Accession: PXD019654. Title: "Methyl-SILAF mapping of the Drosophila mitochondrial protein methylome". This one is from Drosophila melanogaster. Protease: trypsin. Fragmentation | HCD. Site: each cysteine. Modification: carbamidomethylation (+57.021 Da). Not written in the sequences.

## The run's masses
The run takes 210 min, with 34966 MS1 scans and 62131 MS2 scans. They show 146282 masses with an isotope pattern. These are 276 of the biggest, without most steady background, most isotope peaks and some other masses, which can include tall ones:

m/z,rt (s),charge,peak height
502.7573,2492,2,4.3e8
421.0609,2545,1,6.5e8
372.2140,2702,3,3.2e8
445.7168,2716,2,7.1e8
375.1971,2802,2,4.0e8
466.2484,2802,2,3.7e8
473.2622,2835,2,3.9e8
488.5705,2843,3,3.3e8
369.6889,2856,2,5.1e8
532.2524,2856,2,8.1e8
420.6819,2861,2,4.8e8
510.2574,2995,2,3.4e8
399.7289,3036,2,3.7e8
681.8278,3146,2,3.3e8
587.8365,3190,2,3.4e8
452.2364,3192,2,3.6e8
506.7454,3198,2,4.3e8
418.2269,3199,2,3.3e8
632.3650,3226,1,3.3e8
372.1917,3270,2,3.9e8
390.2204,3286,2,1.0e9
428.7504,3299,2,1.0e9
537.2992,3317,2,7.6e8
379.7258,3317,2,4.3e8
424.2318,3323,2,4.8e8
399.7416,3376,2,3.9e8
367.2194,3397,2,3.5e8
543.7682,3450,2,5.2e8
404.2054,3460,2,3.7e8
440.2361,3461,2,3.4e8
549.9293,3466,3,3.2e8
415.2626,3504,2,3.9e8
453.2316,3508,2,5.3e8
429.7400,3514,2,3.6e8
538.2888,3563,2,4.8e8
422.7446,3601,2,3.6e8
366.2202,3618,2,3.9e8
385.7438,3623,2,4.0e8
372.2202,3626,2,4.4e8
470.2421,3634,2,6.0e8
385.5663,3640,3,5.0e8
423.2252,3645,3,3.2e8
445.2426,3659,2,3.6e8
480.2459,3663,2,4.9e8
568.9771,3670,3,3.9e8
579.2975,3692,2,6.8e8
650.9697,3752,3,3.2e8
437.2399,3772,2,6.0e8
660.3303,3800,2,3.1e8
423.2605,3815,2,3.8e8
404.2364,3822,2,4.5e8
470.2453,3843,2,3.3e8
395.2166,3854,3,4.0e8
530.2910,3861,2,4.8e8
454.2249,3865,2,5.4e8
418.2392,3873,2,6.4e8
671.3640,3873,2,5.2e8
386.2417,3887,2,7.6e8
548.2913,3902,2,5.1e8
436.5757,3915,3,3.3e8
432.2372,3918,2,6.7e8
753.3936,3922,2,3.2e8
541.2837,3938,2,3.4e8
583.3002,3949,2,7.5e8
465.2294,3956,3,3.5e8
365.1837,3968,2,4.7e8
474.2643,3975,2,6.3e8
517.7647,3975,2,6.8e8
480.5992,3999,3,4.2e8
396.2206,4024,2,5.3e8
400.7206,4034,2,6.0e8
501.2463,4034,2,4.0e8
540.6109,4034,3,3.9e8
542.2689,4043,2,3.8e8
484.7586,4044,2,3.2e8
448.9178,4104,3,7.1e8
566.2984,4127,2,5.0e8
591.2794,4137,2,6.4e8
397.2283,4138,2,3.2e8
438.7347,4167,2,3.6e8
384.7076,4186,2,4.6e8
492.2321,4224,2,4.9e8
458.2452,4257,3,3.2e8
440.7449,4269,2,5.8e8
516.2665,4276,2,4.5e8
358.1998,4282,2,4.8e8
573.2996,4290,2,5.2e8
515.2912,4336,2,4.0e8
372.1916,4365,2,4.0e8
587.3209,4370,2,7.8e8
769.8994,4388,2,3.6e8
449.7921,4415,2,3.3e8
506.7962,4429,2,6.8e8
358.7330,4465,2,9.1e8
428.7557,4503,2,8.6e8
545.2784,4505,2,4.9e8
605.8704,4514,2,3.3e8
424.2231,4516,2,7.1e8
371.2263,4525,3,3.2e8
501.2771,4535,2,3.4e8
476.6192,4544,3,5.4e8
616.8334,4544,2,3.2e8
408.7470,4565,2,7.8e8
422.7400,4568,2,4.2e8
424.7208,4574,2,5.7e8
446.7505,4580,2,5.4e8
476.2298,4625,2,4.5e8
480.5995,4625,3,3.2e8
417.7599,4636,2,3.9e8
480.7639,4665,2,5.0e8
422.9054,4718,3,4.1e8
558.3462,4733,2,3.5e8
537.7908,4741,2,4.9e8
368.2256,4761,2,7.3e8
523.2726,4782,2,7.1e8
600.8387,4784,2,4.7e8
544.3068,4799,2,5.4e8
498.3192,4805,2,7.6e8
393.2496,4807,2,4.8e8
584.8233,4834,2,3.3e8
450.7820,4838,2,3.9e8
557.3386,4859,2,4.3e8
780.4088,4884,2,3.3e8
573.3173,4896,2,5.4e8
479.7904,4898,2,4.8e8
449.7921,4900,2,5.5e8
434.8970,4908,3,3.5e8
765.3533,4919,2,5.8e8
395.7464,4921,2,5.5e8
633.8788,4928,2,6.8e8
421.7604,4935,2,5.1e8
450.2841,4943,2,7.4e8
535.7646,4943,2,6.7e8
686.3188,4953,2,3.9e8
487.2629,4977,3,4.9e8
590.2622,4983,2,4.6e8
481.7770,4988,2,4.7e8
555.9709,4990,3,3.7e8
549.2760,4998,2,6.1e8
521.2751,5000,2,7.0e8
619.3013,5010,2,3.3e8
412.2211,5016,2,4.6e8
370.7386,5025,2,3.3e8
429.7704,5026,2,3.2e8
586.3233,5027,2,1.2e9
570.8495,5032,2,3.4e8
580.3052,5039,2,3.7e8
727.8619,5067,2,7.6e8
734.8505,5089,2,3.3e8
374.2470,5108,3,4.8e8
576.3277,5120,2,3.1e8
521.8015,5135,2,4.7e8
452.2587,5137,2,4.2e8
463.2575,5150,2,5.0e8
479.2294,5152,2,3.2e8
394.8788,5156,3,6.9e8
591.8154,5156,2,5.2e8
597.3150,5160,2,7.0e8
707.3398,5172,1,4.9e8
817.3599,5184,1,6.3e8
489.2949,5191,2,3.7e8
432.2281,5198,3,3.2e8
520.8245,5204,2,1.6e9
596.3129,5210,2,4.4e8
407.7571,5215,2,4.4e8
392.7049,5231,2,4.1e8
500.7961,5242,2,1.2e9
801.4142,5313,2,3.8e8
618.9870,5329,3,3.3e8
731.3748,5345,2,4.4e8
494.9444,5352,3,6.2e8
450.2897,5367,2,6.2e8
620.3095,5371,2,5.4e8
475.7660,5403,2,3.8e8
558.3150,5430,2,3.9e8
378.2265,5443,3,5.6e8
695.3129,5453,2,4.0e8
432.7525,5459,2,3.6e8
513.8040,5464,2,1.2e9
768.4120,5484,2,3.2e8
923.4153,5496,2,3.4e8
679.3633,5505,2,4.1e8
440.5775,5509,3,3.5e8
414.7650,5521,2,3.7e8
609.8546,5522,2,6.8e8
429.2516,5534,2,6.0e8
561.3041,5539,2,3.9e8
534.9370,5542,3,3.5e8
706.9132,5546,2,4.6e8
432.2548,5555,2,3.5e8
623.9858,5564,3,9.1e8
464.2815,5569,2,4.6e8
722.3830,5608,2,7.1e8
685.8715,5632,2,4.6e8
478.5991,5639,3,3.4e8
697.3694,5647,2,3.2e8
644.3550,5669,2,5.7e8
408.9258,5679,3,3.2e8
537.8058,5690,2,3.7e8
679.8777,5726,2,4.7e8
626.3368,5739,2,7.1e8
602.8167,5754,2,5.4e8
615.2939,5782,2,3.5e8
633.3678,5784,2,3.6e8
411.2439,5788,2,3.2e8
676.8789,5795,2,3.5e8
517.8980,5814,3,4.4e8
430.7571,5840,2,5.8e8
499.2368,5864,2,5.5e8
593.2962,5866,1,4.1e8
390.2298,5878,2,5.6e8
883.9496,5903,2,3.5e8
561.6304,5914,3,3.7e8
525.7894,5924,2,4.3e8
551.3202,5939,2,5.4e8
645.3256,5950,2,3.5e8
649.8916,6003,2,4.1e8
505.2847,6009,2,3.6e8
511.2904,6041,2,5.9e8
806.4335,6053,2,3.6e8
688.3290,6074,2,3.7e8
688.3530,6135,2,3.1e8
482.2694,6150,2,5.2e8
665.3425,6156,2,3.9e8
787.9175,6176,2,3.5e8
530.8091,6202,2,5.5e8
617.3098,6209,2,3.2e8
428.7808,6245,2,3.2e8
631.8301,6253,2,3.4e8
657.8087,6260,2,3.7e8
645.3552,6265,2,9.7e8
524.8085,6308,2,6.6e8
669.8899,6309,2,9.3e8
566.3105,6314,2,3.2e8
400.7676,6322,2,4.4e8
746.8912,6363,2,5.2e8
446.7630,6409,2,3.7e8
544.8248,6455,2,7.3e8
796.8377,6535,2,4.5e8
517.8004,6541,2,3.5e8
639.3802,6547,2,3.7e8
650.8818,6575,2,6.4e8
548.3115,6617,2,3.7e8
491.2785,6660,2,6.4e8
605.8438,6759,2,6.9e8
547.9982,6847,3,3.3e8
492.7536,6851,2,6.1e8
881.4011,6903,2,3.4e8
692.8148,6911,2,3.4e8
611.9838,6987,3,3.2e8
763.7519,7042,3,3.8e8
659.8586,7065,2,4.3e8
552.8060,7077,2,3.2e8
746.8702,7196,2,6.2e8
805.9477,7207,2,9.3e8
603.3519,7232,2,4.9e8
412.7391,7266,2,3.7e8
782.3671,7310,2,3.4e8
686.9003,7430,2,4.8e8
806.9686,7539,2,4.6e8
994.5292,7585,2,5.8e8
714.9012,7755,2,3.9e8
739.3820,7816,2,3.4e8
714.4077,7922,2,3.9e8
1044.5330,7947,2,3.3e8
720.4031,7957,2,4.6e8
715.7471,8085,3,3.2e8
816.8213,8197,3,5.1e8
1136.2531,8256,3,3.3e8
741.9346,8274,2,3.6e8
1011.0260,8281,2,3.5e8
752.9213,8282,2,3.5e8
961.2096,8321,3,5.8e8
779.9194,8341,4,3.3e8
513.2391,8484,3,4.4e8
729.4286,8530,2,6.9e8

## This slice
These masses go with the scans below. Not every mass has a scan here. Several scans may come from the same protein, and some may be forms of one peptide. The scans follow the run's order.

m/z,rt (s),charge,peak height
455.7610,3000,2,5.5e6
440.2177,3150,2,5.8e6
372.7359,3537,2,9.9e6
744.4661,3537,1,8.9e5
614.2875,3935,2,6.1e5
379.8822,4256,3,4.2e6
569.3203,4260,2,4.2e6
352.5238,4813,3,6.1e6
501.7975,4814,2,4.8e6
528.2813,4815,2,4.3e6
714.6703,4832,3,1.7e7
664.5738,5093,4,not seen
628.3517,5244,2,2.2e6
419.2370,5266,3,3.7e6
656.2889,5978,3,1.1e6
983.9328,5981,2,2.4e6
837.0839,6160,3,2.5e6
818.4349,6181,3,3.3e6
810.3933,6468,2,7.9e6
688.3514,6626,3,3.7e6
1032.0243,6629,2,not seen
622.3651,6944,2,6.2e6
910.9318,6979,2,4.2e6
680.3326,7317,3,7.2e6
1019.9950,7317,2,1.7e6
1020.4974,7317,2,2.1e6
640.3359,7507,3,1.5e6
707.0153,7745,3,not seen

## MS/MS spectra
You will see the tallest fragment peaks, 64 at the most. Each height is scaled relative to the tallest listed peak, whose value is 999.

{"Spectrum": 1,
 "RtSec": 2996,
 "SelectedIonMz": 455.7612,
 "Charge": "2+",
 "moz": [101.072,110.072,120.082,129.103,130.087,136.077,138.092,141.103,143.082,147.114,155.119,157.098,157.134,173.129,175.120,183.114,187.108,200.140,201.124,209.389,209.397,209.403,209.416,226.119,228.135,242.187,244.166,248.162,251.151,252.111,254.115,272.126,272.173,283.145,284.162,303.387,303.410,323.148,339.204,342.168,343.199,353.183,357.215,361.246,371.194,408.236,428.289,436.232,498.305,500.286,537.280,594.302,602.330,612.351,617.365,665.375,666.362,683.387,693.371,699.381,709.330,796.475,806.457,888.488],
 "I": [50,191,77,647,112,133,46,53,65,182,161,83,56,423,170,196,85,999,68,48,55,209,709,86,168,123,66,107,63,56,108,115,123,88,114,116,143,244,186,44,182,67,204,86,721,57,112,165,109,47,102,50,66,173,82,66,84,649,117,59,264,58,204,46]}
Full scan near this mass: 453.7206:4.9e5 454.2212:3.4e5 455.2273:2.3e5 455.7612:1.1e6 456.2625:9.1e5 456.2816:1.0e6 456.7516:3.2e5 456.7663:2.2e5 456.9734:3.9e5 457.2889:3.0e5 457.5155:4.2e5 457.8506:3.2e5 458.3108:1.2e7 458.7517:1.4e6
Match: NLANHLTK
Match confidence: almost certain, 99%
Explained peaks: 200.140 [a_2+] | 683.387 [y_6+] | 129.103 [y_1-H2O+] | 323.148 [int ANH] | 110.072 [H immonium] | 147.114 [y_1+] | 612.351 [y_5+] | 228.135 [b_2+] | 436.232 [int LANH] | 130.087 [y_1-NH3+] | 498.305 [y_4+] | 248.162 [y_2+] | 361.246 [y_3+] | 666.362 [y_6-NH3+] | 665.375 [y_6-H2O+] | 796.475 [y_7+]

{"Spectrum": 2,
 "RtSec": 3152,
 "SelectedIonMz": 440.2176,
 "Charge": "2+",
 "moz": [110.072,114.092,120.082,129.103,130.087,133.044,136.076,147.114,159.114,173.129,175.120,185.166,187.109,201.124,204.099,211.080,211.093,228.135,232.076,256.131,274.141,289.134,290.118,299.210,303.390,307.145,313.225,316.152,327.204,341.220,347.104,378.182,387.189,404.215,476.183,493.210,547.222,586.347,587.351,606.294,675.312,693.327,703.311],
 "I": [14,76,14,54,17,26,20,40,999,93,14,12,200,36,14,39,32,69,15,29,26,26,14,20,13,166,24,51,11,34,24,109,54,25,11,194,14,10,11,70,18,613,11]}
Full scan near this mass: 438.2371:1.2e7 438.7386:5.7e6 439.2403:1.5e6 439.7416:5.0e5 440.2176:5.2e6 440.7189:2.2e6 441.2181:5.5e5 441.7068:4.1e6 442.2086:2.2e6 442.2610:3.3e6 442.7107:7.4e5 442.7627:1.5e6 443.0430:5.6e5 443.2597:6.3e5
Match: SVSIDACK
Match confidence: almost certain, 99%
Explained peaks: 159.114 [a_2+] | 693.327 [y_6+] | 187.109 [b_2+] | 493.210 [y_4+] | 307.145 [y_2+] | 378.182 [y_3+] | 173.129 [int SI-CO] | 606.294 [y_5+] | 387.189 [int SIDA] | 129.103 [y_1-H2O+] | 316.152 [int SID] | 147.114 [y_1+] | 201.124 [int SI] | 256.131 [b_3-H2O+] | 289.134 [y_2-H2O+] | 274.141 [b_3+] | 133.044 [C(cam) immonium] | 347.104 [int DAC] | 675.312 [y_6-H2O+] | 130.087 [y_1-NH3+] | 232.076 [int AC] | 290.118 [y_2-NH3+] | 476.183 [y_4-NH3+]

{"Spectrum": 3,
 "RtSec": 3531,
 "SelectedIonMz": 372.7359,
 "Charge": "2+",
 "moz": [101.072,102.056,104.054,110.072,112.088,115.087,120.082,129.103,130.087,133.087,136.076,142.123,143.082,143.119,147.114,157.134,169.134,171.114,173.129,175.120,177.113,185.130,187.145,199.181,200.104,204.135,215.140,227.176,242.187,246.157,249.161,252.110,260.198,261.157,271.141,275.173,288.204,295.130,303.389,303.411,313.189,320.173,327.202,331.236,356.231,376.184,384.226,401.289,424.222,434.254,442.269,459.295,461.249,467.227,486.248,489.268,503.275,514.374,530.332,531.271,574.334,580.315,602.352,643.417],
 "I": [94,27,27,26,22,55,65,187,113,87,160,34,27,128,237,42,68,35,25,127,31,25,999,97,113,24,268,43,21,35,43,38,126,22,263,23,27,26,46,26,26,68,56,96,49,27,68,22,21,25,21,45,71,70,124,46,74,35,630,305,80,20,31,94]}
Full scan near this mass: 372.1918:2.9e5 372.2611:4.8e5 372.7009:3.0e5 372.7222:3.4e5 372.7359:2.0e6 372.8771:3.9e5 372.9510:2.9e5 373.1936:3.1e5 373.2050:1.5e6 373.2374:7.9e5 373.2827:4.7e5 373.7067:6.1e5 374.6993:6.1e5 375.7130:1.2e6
Match: TLAQAIK
Match confidence: almost certain, 99%
Explained peaks: 187.145 [a_2+] | 530.332 [y_5+] | 215.140 [b_2+] | 271.141 [int AQA] | 147.114 [y_1+] | 129.103 [y_1-H2O+] | 260.198 [y_2+] | 130.087 [y_1-NH3+] | 200.104 [int AQ] | 331.236 [y_3+] | 643.417 [y_6+] | 101.072 [Q immonium] | 384.226 [int LAQA] | 459.295 [y_4+] | 157.134 [int LA-CO] | 313.189 [int LAQ] | 185.130 [int LA] | 442.269 [y_4-NH3+] | 242.187 [y_2-H2O+]

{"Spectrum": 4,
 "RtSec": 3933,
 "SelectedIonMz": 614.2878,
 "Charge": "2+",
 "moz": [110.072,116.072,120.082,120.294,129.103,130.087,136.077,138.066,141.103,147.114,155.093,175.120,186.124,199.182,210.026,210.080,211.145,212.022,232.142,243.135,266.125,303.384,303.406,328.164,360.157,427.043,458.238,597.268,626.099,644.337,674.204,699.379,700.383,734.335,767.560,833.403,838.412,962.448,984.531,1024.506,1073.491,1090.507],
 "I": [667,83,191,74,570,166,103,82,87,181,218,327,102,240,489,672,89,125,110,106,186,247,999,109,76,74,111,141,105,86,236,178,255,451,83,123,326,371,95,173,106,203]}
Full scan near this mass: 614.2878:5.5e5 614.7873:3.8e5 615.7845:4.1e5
Match: HQEVPMEMAR
Match confidence: almost certain, 99%
Explained peaks: 110.072 [H immonium] | 734.335 [y_6+] | 962.448 [y_8+] | 175.120 [y_1+] | 1090.507 [y_9+] | 266.125 [b_2+] | 833.403 [y_7+]

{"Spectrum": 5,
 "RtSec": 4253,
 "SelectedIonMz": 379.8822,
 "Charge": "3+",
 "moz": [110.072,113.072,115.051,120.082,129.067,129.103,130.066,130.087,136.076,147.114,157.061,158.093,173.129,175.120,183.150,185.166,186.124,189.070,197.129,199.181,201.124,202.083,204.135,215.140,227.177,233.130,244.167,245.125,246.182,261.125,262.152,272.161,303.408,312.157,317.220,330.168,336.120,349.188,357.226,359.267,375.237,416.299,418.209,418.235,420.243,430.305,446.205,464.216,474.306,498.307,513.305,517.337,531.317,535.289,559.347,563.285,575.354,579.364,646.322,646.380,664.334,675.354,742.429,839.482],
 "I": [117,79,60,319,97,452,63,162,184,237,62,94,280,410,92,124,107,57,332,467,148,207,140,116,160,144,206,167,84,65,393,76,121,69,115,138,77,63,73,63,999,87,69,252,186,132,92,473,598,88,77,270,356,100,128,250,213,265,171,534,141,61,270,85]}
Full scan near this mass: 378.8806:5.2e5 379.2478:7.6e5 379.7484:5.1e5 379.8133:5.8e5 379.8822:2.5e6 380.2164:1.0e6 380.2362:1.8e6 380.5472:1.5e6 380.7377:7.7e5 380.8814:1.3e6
Match: KGYDVTVISR
Match confidence: almost certain, 99%
Explained peaks: 375.237 [y_3+] | 474.306 [y_4+] | 464.216 [b_4+] | 175.120 [y_1+] | 262.152 [y_2+] | 563.285 [b_5+] | 575.354 [y_5+] | 136.076 [Y immonium] | 646.322 [b_6-H2O+] | 245.125 [y_2-NH3+] | 664.334 [b_6+] | 186.124 [b_2+] | 535.289 [a_5+] | 158.093 [y_1-NH3+] | 446.205 [b_4-H2O+] | 336.120 [int GYD] | 357.226 [y_3-H2O+] | 349.188 [b_3+]

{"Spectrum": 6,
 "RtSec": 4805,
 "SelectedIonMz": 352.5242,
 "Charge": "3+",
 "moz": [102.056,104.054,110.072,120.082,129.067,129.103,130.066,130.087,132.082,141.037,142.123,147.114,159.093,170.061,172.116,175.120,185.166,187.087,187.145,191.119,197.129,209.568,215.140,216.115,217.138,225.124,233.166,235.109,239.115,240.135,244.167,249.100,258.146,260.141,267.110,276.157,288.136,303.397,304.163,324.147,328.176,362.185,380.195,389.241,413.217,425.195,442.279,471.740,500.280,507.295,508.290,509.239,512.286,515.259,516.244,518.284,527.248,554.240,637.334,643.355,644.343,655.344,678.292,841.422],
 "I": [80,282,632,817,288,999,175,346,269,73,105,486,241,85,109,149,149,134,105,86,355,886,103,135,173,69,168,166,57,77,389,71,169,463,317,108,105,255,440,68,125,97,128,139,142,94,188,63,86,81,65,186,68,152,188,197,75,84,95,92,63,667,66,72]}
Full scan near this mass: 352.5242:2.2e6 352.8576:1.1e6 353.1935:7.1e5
Match: ITWHELEK
Match confidence: almost certain, 99%
Explained peaks: 129.103 [y_1-H2O+] | 655.344 [y_5+] | 110.072 [H immonium] | 147.114 [y_1+] | 197.129 [b_2-H2O+] | 130.087 [y_1-NH3+] | 159.093 [W immonium] | 518.284 [y_4+] | 509.239 [int HELE] | 258.146 [y_2-H2O+] | 389.241 [y_3+] | 380.195 [int HEL] | 328.176 [y_5++] | 276.157 [y_2+] | 187.145 [a_2+] | 215.140 [b_2+] | 362.185 [int HEL-H2O] | 637.334 [y_5-H2O+] | 425.195 [int TWH] | 554.240 [int TWHE] | 102.056 [E immonium] | 841.422 [y_6+] | 471.740 [y_7++]

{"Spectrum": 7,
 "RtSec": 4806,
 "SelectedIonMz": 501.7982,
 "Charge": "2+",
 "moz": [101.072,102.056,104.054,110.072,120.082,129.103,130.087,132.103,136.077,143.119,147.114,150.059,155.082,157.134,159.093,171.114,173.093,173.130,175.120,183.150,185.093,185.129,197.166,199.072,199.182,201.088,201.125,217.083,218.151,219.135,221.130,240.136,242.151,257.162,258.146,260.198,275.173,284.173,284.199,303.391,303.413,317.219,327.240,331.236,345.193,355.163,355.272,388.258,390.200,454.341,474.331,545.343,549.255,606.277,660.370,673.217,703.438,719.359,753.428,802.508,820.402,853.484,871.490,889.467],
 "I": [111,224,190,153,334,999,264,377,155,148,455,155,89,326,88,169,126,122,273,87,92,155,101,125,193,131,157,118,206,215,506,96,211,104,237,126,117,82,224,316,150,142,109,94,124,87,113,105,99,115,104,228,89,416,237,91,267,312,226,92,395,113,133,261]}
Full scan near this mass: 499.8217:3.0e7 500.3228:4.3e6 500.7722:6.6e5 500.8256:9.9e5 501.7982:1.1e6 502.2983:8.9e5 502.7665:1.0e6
Match: EAVTQLTLK
Match confidence: highly likely, 90%
Explained peaks: 129.103 [y_1-H2O+] | 147.114 [y_1+] | 703.438 [y_6+] | 130.087 [y_1-NH3+] | 102.056 [a_1+] | 201.088 [b_2+] | 260.198 [y_2+] | 173.093 [a_2+] | 101.072 [Q immonium] | 474.331 [y_4+] | 802.508 [y_7+]
Probably co-isolated: LGLLSEDQK, charge 2, m/z 501.78; its peaks: 171.114 [b_2+] | 275.173 [y_2+] | 284.199 [b_3+] | 390.200 [y_3+] | 606.277 [y_5+] | 719.359 [y_6+] | 889.467 [y_8+]

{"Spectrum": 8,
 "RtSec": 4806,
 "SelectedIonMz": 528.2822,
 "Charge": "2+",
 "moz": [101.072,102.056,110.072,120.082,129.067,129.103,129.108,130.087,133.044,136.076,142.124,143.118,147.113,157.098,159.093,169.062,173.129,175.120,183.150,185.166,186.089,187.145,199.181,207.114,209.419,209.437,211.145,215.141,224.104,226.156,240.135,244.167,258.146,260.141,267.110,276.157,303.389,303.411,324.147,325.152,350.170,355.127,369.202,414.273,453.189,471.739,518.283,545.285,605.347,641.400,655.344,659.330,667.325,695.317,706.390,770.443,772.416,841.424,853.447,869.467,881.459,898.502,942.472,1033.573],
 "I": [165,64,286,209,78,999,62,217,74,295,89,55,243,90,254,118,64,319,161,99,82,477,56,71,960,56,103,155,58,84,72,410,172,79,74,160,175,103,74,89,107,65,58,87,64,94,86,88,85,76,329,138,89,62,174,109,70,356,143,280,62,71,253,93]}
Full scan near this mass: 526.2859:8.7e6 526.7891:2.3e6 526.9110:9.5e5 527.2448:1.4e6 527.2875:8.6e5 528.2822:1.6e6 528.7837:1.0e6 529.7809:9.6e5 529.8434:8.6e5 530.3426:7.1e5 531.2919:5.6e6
Same neutral mass as scan 6, in a different charge state and at about the same time. Recurring here: that scan's b_2+, y_1+, y_2+, y_4+, y_5+, y_6+ and y_7++.
Match: ITWHELEK
Match confidence: almost certain, 99%
Explained peaks: 129.103 [y_1-H2O+] | 187.145 [a_2+] | 841.424 [y_6+] | 655.344 [y_5+] | 110.072 [H immonium] | 159.093 [W immonium] | 942.472 [y_7+] | 147.113 [y_1+] | 130.087 [y_1-NH3+] | 258.146 [y_2-H2O+] | 276.157 [y_2+] | 215.141 [b_2+] | 471.739 [y_7++] | 667.325 [b_5+] | 518.283 [y_4+] | 102.056 [E immonium] | 453.189 [int WHE]

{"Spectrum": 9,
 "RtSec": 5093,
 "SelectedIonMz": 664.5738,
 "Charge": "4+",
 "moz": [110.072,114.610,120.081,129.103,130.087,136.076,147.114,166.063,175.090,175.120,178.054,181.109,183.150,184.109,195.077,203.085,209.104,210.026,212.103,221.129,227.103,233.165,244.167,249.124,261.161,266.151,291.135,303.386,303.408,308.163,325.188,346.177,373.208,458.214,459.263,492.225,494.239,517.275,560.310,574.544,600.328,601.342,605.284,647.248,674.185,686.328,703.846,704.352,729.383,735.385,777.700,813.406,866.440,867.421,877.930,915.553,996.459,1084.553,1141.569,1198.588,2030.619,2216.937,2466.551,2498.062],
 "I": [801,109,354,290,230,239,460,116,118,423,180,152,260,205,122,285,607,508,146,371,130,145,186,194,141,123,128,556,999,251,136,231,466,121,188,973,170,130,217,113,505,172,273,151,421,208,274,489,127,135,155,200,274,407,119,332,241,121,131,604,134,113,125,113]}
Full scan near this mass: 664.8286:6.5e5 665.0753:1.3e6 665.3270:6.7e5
Match: NPLFEYHEVEGTHHVHLNEPEK
Match confidence: highly likely, 90%
Explained peaks: 110.072 [H immonium] | 373.208 [y_3+] | 147.114 [y_1+] | 120.081 [F immonium] | 129.103 [y_1-H2O+] | 866.440 [y_7+] | 308.163 [b_3-NH3+] | 136.076 [Y immonium] | 130.087 [y_1-NH3+] | 184.109 [a_2+] | 813.406 [y_14++] | 494.239 [int HLNE] | 777.700 [y_19+++] | 212.103 [b_2+] | 325.188 [b_3+] | 729.383 [y_6+] | 195.077 [b_2-NH3+] | 1084.553 [y_9-H2O+] | 877.930 [y_15++]
Probably co-isolated: MAMEYVGNMQR, charge 2, m/z 665.29; its peaks: 175.120 [y_1+] | 203.085 [b_2+] | 605.284 [y_5+] | 704.352 [y_6+] | 867.421 [y_7+] | 996.459 [y_8+]

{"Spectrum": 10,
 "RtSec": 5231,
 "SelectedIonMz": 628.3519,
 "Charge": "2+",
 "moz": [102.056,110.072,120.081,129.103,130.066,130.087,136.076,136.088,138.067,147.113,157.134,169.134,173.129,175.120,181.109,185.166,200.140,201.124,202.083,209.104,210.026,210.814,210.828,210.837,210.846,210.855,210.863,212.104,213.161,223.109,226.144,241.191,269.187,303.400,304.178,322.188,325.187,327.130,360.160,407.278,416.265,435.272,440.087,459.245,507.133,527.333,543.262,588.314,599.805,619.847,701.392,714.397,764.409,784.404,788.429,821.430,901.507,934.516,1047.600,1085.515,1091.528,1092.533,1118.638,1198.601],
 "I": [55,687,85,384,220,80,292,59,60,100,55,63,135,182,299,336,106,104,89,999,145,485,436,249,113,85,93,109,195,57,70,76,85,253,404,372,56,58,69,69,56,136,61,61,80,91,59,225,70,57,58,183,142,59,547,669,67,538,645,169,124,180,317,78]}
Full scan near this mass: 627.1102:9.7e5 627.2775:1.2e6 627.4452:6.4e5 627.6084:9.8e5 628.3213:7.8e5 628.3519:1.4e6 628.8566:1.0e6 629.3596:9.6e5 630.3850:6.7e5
Match: HALIGGGTGFIGR
Match confidence: almost certain, 99%
Explained peaks: 209.104 [b_2+] | 110.072 [H immonium] | 821.430 [y_9+] | 1047.600 [y_11+] | 934.516 [y_10+] | 304.178 [b_3-H2O+] | 322.188 [b_3+] | 1118.638 [y_12+] | 181.109 [a_2+] | 175.120 [y_1+] | 764.409 [b_9+] | 435.272 [b_4+] | 120.081 [F immonium] | 407.278 [a_4+] | 459.245 [y_10-NH3++]

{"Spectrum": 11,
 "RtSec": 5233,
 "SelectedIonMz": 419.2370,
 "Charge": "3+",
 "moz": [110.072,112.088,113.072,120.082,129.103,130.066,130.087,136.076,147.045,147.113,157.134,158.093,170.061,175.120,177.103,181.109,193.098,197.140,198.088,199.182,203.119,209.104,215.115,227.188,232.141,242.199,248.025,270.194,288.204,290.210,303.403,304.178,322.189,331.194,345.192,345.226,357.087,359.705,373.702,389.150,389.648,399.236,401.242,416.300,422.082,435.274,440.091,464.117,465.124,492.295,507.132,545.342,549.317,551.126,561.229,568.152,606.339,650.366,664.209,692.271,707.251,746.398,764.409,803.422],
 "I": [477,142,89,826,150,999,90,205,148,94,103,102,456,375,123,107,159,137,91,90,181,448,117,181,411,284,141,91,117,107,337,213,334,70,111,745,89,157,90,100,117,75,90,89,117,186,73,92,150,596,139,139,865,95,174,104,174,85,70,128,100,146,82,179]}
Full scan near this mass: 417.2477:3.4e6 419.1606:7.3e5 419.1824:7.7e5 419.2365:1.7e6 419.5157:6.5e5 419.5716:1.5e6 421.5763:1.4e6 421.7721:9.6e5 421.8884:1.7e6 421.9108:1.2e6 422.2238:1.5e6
The same neutral mass as scan 10, in a different charge state and at about the same time. The peaks in common include that scan's b_2+, b_3+, b_4+, b_9+ and y_1+.
Match: HALIGGGTGFIGR
Match confidence: almost certain, 99%
Explained peaks: 549.317 [b_6+] | 120.082 [F immonium] | 345.226 [y_3+] | 492.295 [b_5+] | 110.072 [H immonium] | 209.104 [b_2+] | 232.141 [y_2+] | 175.120 [y_1+] | 322.189 [b_3+] | 304.178 [b_3-H2O+] | 435.274 [b_4+] | 803.422 [y_9-H2O+] | 606.339 [b_7+] | 746.398 [b_9-H2O+] | 112.088 [R-NH3 immonium] | 215.115 [y_2-NH3+] | 345.192 [b_8-H2O++] | 181.109 [a_2+] | 158.093 [y_1-NH3+] | 373.702 [b_9-H2O++] | 650.366 [y_6+] | 764.409 [b_9+]

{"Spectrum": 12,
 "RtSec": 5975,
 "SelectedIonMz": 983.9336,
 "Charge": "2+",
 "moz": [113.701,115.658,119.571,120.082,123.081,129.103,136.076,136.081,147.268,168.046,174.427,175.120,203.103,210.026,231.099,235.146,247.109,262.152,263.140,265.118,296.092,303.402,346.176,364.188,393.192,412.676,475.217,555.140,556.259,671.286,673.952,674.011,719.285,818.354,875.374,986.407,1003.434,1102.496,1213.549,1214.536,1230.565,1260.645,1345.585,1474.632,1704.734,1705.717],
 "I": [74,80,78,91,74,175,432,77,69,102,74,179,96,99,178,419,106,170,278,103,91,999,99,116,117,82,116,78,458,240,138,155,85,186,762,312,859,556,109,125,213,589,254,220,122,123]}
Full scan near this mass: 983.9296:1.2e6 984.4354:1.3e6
Match: VYTEEDQVQGFDYMSR
Match confidence: almost certain, 99%
Explained peaks: 1003.434 [y_8+] | 875.374 [y_7+] | 1102.496 [y_9+] | 556.259 [y_4+] | 136.076 [Y immonium] | 235.146 [a_2+] | 986.407 [y_8-NH3+] | 263.140 [b_2+] | 1345.585 [y_11+] | 671.286 [y_5+] | 1474.632 [y_12+] | 1230.565 [y_10+] | 818.354 [y_6+] | 175.120 [y_1+] | 231.099 [int TE] | 262.152 [y_2+] | 1705.717 [b_14+] | 1704.734 [y_14+] | 393.192 [y_3+] | 475.217 [b_4-H2O+] | 364.188 [b_3+] | 1213.549 [y_10-NH3+] | 247.109 [int YT-H2O] | 265.118 [int YT] | 346.176 [b_3-H2O+] | 203.103 [int TE-CO] | 120.082 [F immonium] | 719.285 [b_6-H2O+]

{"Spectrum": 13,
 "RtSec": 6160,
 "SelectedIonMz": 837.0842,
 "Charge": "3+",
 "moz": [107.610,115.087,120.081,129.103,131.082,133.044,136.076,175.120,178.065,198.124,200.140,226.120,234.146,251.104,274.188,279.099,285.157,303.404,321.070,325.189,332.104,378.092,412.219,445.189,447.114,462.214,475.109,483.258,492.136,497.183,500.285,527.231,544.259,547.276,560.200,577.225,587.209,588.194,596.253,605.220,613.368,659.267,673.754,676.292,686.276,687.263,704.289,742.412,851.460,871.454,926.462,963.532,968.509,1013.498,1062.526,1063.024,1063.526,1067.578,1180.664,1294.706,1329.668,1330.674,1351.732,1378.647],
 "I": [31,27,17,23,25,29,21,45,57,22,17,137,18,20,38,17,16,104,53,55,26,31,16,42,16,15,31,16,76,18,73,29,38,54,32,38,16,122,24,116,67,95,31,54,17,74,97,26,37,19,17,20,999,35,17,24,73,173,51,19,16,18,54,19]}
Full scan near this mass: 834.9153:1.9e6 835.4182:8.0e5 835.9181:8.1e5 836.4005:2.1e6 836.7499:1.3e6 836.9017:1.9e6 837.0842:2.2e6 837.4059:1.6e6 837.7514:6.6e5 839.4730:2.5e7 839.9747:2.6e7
Match: SAPQVSSFVNLCGVSHYKPSESK selected as M+1
Match confidence: highly likely, 90%
Explained peaks: 1063.526 [y_19++ isotope] | 547.276 [y_5+] | 1013.498 [y_18++] | 133.044 [C(cam) immonium] | 131.082 [a_2+] | 1063.024 [y_19++] | 129.103 [y_1-H2O+] | 136.076 [Y immonium] | 1378.647 [y_12+] | 234.146 [y_2+] | 120.081 [F immonium] | 926.462 [y_16++] | 1062.526 [y_9+] | 483.258 [b_5+]

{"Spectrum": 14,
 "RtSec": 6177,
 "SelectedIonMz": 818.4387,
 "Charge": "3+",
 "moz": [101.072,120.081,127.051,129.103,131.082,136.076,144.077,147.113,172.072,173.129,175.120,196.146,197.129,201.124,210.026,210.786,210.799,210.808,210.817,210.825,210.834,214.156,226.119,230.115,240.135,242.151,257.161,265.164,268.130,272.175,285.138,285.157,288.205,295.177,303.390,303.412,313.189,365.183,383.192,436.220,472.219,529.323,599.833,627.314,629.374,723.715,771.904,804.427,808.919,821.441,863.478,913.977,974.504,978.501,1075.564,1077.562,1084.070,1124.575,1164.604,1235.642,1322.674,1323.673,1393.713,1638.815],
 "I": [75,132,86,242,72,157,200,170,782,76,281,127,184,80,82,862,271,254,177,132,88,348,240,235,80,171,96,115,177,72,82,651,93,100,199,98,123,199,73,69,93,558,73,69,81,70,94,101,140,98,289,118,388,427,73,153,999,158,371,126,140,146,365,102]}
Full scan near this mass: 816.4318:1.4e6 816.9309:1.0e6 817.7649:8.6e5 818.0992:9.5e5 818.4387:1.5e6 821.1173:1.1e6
Match: NGIPGSVNAVVNATGQNTLDPTRR selected as M+2
Match confidence: highly likely, 90%
Explained peaks: 1084.070 [y_21++] | 172.072 [b_2+] | 285.157 [b_3+] | 529.323 [y_4+] | 175.120 [y_1+] | 230.115 [int ATG] | 144.077 [a_2+] | 365.183 [b_4-NH3+] | 268.130 [b_3-NH3+] | 313.189 [int VVN] | 913.977 [y_17++] | 265.164 [y_4++] | 821.441 [y_15++] | 257.161 [a_3+] | 771.904 [y_14++] | 101.072 [Q immonium] | 1075.564 [y_21-NH3++]

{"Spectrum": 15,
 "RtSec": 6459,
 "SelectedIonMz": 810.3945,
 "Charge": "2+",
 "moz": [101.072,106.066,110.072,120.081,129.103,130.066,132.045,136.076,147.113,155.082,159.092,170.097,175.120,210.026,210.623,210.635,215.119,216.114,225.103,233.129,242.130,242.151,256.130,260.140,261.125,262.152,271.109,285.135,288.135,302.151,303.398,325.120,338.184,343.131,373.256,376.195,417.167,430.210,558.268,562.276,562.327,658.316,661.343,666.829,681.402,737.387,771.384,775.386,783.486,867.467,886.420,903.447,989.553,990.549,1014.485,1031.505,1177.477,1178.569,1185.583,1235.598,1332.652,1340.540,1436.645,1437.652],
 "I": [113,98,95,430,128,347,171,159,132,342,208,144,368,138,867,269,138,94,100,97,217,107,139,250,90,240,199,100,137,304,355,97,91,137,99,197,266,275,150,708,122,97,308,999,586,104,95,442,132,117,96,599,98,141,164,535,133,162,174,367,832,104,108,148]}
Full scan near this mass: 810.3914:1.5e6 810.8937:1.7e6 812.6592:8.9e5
Match: WTPGFQQNVWNSR
Match confidence: almost certain, 99%
Explained peaks: 666.829 [y_11++] | 1332.652 [y_11+] | 562.276 [y_4+] | 903.447 [y_7+] | 1031.505 [y_8+] | 775.386 [y_6+] | 120.081 [F immonium] | 175.120 [y_1+] | 1235.598 [y_10+] | 155.082 [int PG] | 661.343 [y_5+] | 302.151 [int PGF] | 430.210 [int PGFQ] | 260.140 [a_2+] | 262.152 [y_2+] | 159.092 [W immonium] | 376.195 [y_3+] | 1014.485 [y_8-NH3+] | 1178.569 [y_9+] | 558.268 [int PGFQQ] | 256.130 [int TPG] | 288.135 [b_2+] | 101.072 [Q immonium] | 658.316 [y_11-NH3++] | 886.420 [y_7-NH3+]

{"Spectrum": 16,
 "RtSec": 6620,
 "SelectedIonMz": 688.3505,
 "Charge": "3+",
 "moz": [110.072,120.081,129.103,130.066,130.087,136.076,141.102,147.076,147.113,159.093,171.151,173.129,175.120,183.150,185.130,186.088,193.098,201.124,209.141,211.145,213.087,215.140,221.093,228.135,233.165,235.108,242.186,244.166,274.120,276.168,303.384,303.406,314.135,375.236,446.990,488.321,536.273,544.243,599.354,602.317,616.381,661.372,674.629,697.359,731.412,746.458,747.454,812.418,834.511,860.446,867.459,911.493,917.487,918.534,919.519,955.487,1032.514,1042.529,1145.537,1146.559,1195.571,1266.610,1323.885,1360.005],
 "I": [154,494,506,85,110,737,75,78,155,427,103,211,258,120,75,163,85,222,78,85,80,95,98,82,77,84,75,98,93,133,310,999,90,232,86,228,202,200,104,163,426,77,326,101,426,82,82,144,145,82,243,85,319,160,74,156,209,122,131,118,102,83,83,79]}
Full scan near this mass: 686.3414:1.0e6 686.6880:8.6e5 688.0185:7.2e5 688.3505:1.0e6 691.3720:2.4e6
Match: LKSGSEPPAYDWDQLVTR selected as M+1
Match confidence: almost certain, 99%
Explained peaks: 136.076 [Y immonium] | 159.093 [W immonium] | 616.381 [y_5+] | 731.412 [y_6+] | 917.487 [y_7+] | 175.120 [y_1+] | 867.459 [b_9+] | 375.236 [y_3+] | 488.321 [y_4+] | 1032.514 [y_8+] | 544.243 [int PPAYD] | 602.317 [b_6+] | 276.168 [y_2+] | 599.354 [y_5-NH3+] | 1195.571 [y_9+] | 314.135 [int SEP] | 1266.610 [y_10+] | 228.135 [b_5-H2O++] | 242.186 [b_2+]

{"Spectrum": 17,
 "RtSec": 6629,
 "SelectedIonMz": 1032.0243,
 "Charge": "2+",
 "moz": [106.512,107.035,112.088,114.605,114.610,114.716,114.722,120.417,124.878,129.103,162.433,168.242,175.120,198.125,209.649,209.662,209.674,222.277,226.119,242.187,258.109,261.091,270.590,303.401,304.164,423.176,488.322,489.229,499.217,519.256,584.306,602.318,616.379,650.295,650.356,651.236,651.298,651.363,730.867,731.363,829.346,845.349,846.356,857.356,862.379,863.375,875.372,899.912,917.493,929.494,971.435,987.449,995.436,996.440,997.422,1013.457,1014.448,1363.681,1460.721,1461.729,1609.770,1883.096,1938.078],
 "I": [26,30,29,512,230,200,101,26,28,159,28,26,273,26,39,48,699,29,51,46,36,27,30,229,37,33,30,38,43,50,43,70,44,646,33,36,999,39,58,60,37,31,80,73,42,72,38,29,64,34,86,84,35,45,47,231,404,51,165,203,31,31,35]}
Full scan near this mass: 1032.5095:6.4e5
Match: LKSGSEPPAYDWDQLVTR selected as M+1
Match confidence: highly likely, 90%
Explained peaks: 175.120 [y_1+] | 1461.729 [y_12+ isotope] | 1460.721 [y_12+] | 602.318 [b_6+] | 917.493 [y_7+] | 731.363 [y_12++ isotope] | 730.867 [y_12++] | 1363.681 [y_11+] | 242.187 [b_2+] | 616.379 [y_5+] | 584.306 [b_6-H2O+] | 488.322 [y_4+] | 112.088 [R-NH3 immonium]

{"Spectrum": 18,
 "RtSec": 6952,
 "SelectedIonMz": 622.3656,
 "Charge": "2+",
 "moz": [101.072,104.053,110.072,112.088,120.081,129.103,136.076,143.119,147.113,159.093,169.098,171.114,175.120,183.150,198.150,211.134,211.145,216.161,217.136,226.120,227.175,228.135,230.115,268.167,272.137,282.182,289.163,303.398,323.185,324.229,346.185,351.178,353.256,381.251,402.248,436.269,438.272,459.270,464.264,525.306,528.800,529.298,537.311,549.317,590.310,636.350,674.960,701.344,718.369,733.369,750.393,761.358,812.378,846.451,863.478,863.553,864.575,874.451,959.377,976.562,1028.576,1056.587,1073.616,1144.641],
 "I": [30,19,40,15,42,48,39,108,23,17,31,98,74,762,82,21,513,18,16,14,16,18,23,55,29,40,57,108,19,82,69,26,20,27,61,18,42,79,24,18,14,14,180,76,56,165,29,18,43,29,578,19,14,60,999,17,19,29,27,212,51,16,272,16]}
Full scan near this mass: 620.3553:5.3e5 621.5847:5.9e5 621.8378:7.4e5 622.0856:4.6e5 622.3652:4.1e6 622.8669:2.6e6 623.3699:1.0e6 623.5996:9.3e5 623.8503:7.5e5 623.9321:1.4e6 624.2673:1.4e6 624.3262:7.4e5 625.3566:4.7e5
Match: VAPIINSFINR
Match confidence: almost certain, 99%
Explained peaks: 863.478 [y_7+] | 183.150 [int PI-CO] | 750.393 [y_6+] | 211.145 [int PI] | 1073.616 [y_9+] | 976.562 [y_8+] | 537.311 [y_9++] | 636.350 [y_5+] | 143.119 [a_2+] | 171.114 [b_2+] | 324.229 [int PII] | 549.317 [y_4+] | 175.120 [y_1+] | 402.248 [y_3+] | 846.451 [y_7-NH3+] | 289.163 [y_2+] | 268.167 [b_3+] | 120.081 [F immonium] | 438.272 [int PIIN] | 282.182 [int API] | 169.098 [int AP] | 733.369 [y_6-NH3+] | 272.137 [y_2-NH3+] | 381.251 [b_4+] | 353.256 [a_4+] | 525.306 [int PIINS] | 228.135 [int IN] | 1056.587 [y_9-NH3+] | 227.175 [int II] | 112.088 [R-NH3 immonium] | 529.298 [y_9-NH3++ isotope] | 528.800 [y_9-NH3++]

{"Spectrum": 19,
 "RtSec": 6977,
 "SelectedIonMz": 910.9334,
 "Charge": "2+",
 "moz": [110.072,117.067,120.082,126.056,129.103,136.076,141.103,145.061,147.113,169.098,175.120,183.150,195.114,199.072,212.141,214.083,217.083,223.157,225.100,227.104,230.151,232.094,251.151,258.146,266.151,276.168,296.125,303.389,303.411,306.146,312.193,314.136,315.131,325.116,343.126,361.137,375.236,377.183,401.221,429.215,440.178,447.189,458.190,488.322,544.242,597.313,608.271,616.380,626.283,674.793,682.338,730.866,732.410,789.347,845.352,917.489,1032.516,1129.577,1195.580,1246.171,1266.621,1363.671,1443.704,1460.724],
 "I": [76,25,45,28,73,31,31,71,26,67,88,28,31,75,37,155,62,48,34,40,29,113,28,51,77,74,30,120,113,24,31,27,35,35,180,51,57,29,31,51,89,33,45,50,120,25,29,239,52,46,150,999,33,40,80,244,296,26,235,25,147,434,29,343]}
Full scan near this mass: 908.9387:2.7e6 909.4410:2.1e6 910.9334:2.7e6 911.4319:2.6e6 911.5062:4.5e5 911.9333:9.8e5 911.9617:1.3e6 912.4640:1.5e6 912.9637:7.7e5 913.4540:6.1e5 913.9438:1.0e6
Match: SGSEPPAYDWDQLVTR
Match confidence: almost certain, 99%
Explained peaks: 730.866 [y_12++] | 1363.671 [y_11+] | 1460.724 [y_12+] | 1032.516 [y_8+] | 917.489 [y_7+] | 616.380 [y_5+] | 1195.580 [y_9+] | 343.126 [b_4-H2O+] | 214.083 [b_3-H2O+] | 682.338 [y_11++] | 1266.621 [y_10+] | 544.242 [int PPAYD] | 232.094 [b_3+] | 440.178 [b_5-H2O+] | 175.120 [y_1+] | 266.151 [int PPA] | 199.072 [int SE-H2O] | 276.168 [y_2+] | 145.061 [b_2+] | 169.098 [int PA] | 217.083 [int SE] | 375.236 [y_3+] | 626.283 [b_7+] | 429.215 [int PPAY] | 361.137 [b_4+] | 488.322 [y_4+] | 458.190 [b_5+] | 227.104 [int EP] | 789.347 [b_8+] | 447.189 [int PAYD] | 136.076 [Y immonium] | 195.114 [int PP] | 141.103 [int PA-CO] | 296.125 [int SEP-H2O] | 1443.704 [y_12-NH3+] | 608.271 [b_7-H2O+] | 314.136 [int SEP] | 117.067 [a_2+]

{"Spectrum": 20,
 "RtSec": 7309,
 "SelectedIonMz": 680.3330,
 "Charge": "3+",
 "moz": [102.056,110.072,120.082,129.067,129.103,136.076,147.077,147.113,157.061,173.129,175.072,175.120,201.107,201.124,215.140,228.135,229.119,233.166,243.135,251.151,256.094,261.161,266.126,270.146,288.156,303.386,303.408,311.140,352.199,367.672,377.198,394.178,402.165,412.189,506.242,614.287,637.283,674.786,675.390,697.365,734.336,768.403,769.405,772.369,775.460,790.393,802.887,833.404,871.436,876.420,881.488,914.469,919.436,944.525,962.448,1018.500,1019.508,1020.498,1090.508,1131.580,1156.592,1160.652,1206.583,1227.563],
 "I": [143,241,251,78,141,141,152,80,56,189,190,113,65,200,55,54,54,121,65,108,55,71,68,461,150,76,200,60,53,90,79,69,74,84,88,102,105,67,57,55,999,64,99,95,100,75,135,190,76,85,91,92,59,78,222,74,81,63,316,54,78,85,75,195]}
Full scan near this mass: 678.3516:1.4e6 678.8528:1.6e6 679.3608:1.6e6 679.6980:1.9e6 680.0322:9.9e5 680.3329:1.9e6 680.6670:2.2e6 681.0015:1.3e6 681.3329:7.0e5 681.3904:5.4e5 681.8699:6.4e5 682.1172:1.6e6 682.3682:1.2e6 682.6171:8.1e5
Relative to scan 4, this peptide measures about 811.42 Da heavier. Recurring here: that scan's y_1+, y_6+, y_7+, y_8+ and y_9+.
Match: SSLFYTLHQEVPMEMAR
Match confidence: almost certain, 99%
Explained peaks: 734.336 [y_6+] | 270.146 [b_3-H2O+] | 1090.508 [y_9+] | 120.082 [F immonium] | 110.072 [H immonium] | 962.448 [y_8+] | 201.124 [int SL] | 1227.563 [y_10+] | 833.404 [y_7+] | 175.072 [b_2+] | 173.129 [int SL-CO] | 147.077 [a_2+] | 288.156 [b_3+] | 102.056 [E immonium] | 136.076 [Y immonium] | 802.887 [y_13++] | 233.166 [int LF-CO] | 175.120 [y_1+] | 251.151 [int LH] | 637.283 [y_5+] | 614.287 [y_10++] | 367.672 [y_6++] | 506.242 [y_4+] | 876.420 [y_14++] | 412.189 [int FYT] | 377.198 [y_3+] | 1206.583 [b_10+] | 261.161 [int LF] | 394.178 [int FYT-H2O] | 266.126 [int HQ] | 311.140 [int FY] | 157.061 [b_2-H2O+] | 215.140 [int TL] | 229.119 [int EV] | 352.199 [int TLH]

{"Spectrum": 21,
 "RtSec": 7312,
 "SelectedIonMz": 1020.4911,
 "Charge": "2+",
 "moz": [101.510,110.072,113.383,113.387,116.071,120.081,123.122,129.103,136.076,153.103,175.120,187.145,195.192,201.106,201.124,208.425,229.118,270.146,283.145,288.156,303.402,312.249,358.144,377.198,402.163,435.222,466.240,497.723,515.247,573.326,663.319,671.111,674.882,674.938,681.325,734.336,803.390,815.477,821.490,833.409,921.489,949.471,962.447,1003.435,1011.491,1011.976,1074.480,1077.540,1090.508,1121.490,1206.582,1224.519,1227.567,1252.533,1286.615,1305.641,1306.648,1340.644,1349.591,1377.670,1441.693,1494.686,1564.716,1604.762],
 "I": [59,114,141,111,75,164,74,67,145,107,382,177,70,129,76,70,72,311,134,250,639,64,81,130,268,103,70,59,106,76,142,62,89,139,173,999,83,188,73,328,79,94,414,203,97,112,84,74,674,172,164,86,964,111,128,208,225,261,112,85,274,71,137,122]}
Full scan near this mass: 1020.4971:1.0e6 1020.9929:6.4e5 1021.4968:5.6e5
Match: SSLFYTLHQEVPMEMAR selected as M+1
Match confidence: almost certain, 99%
Explained peaks: 734.336 [y_6+] | 1227.567 [y_10+] | 1090.508 [y_9+] | 962.447 [y_8+] | 175.120 [y_1+] | 833.409 [y_7+] | 270.146 [b_3-H2O+] | 1441.693 [y_12+] | 1340.644 [y_11+] | 288.156 [b_3+] | 1306.648 [b_11+ isotope] | 1305.641 [b_11+] | 681.325 [b_6-H2O+] | 120.081 [F immonium] | 1206.582 [b_10+] | 136.076 [Y immonium] | 377.198 [y_3+] | 1604.762 [y_13+] | 110.072 [H immonium] | 435.222 [b_4+] | 1011.491 [p-NH3++] | 949.471 [b_8+] | 358.144 [int PME] | 921.489 [a_8+] | 201.124 [int SL] | 1077.540 [b_9+] | 229.118 [int EV] | 466.240 [b_8-H2O++]

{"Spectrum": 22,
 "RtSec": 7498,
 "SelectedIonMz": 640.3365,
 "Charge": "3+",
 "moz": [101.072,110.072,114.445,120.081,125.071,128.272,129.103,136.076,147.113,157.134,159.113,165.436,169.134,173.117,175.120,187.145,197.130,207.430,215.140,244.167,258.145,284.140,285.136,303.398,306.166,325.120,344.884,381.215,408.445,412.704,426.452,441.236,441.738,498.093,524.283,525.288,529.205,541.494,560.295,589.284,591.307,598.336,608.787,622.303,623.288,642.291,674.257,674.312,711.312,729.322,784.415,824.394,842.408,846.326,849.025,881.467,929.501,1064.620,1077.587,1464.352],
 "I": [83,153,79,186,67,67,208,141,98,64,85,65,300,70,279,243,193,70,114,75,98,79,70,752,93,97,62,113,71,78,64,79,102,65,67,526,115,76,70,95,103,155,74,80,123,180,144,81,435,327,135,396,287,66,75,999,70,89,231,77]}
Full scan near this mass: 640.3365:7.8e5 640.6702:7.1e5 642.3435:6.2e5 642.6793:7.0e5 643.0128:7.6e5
Match: HFDEISIPVPWGHISGK
Match confidence: almost certain, 99%
Explained peaks: 881.467 [y_8+] | 711.312 [b_6-H2O+] | 824.394 [b_7-H2O+] | 729.322 [b_6+] | 169.134 [int PV-CO] | 842.408 [b_7+] | 1077.587 [y_10+] | 129.103 [y_1-H2O+] | 197.130 [int PV] | 120.081 [F immonium] | 642.291 [b_5+] | 598.336 [y_6+] | 110.072 [H immonium] | 784.415 [y_7+] | 529.205 [b_4+] | 591.307 [int PWGHI] | 147.113 [y_1+] | 258.145 [int ISG] | 284.140 [int PW] | 441.236 [y_8++] | 412.704 [b_7-H2O++] | 285.136 [b_2+] | 524.283 [y_5-NH3+]

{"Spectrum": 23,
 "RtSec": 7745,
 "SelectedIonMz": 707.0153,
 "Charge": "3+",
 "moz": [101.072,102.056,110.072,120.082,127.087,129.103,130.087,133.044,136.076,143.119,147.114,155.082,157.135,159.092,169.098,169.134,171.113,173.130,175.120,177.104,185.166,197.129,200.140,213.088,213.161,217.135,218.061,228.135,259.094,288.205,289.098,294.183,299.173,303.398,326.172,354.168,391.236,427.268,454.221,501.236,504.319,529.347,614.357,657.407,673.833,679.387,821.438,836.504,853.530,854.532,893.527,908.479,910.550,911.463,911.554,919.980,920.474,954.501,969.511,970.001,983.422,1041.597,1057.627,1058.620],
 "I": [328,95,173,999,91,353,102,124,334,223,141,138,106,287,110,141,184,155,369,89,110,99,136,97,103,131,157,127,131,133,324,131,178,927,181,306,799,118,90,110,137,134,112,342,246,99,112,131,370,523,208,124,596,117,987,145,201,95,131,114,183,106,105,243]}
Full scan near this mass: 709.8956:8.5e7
Match: CGAVVGHGGGMVQSMWLPFK selected as M+1
Match confidence: highly likely, 90%
Explained peaks: 120.082 [F immonium] | 391.236 [y_3+] | 129.103 [y_1-H2O+] | 101.072 [Q immonium] | 289.098 [b_3+] | 159.092 [W immonium] | 983.422 [b_11+] | 110.072 [H immonium] | 218.061 [b_2+] | 147.114 [y_1+] | 504.319 [y_4+] | 294.183 [y_2+] | 228.135 [int GAV] | 133.044 [a_1+] | 908.479 [y_7+] | 821.438 [y_6+] | 130.087 [y_1-NH3+]

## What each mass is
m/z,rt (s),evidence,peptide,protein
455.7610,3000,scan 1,NLANHLTK,GH17516p (Q8T0N5)
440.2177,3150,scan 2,SVSIDACK,SD17025p (Q9VP50)
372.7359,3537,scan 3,TLAQAIK,GH17516p (Q8T0N5)
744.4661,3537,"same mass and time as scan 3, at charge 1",TLAQAIK,GH17516p (Q8T0N5)
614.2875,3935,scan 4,HQEVPMEMAR,SD17025p (Q9VP50)
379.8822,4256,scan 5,KGYDVTVISR,GH17516p (Q8T0N5)
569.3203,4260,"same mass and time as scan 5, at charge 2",KGYDVTVISR,GH17516p (Q8T0N5)
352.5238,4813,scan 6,ITWHELEK,GH17516p (Q8T0N5)
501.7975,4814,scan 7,EAVTQLTLK,GH17516p (Q8T0N5)
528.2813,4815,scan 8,ITWHELEK,GH17516p (Q8T0N5)
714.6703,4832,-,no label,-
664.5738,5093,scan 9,NPLFEYHEVEGTHHVHLNEPEK,SD17025p (Q9VP50)
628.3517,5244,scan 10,HALIGGGTGFIGR,GH17516p (Q8T0N5)
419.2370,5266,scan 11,HALIGGGTGFIGR,GH17516p (Q8T0N5)
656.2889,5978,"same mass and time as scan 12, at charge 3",VYTEEDQVQGFDYMSR,GH17516p (Q8T0N5)
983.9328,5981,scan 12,VYTEEDQVQGFDYMSR,GH17516p (Q8T0N5)
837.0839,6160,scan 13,SAPQVSSFVNLCGVSHYKPSESK selected as M+1,GH17516p (Q8T0N5)
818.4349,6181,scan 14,NGIPGSVNAVVNATGQNTLDPTRR selected as M+2,GH17516p (Q8T0N5)
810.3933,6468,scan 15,WTPGFQQNVWNSR,GH17516p (Q8T0N5)
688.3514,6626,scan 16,LKSGSEPPAYDWDQLVTR selected as M+1,SD17025p (Q9VP50)
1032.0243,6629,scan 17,LKSGSEPPAYDWDQLVTR selected as M+1,SD17025p (Q9VP50)
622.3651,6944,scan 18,VAPIINSFINR,SD17025p (Q9VP50)
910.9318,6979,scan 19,SGSEPPAYDWDQLVTR,SD17025p (Q9VP50)
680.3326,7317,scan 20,SSLFYTLHQEVPMEMAR,SD17025p (Q9VP50)
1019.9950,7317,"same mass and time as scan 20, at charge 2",SSLFYTLHQEVPMEMAR,SD17025p (Q9VP50)
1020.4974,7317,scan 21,SSLFYTLHQEVPMEMAR selected as M+1,SD17025p (Q9VP50)
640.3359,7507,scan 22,HFDEISIPVPWGHISGK,SD17025p (Q9VP50)
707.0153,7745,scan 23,CGAVVGHGGGMVQSMWLPFK selected as M+1,GH17516p (Q8T0N5)

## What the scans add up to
- Scans 1, 3, 5, 6, 7, 8, 10, 11, 12, 13, 14, 15 and 23: 11 peptides of GH17516p (Dmel\CG8768, Q8T0N5). These scans cover residues 9-39, 46-90, 96-141, 165-184 and 293-301 of its 302 residues.
- Scans 2, 4, 9, 16, 17, 18, 19, 20, 21 and 22: 8 peptides of SD17025p (Dmel\CG7632, Q9VP50). These scans cover residues 33-49, 186-203, 211-218, 245-261 and 294-326 of its 330 residues.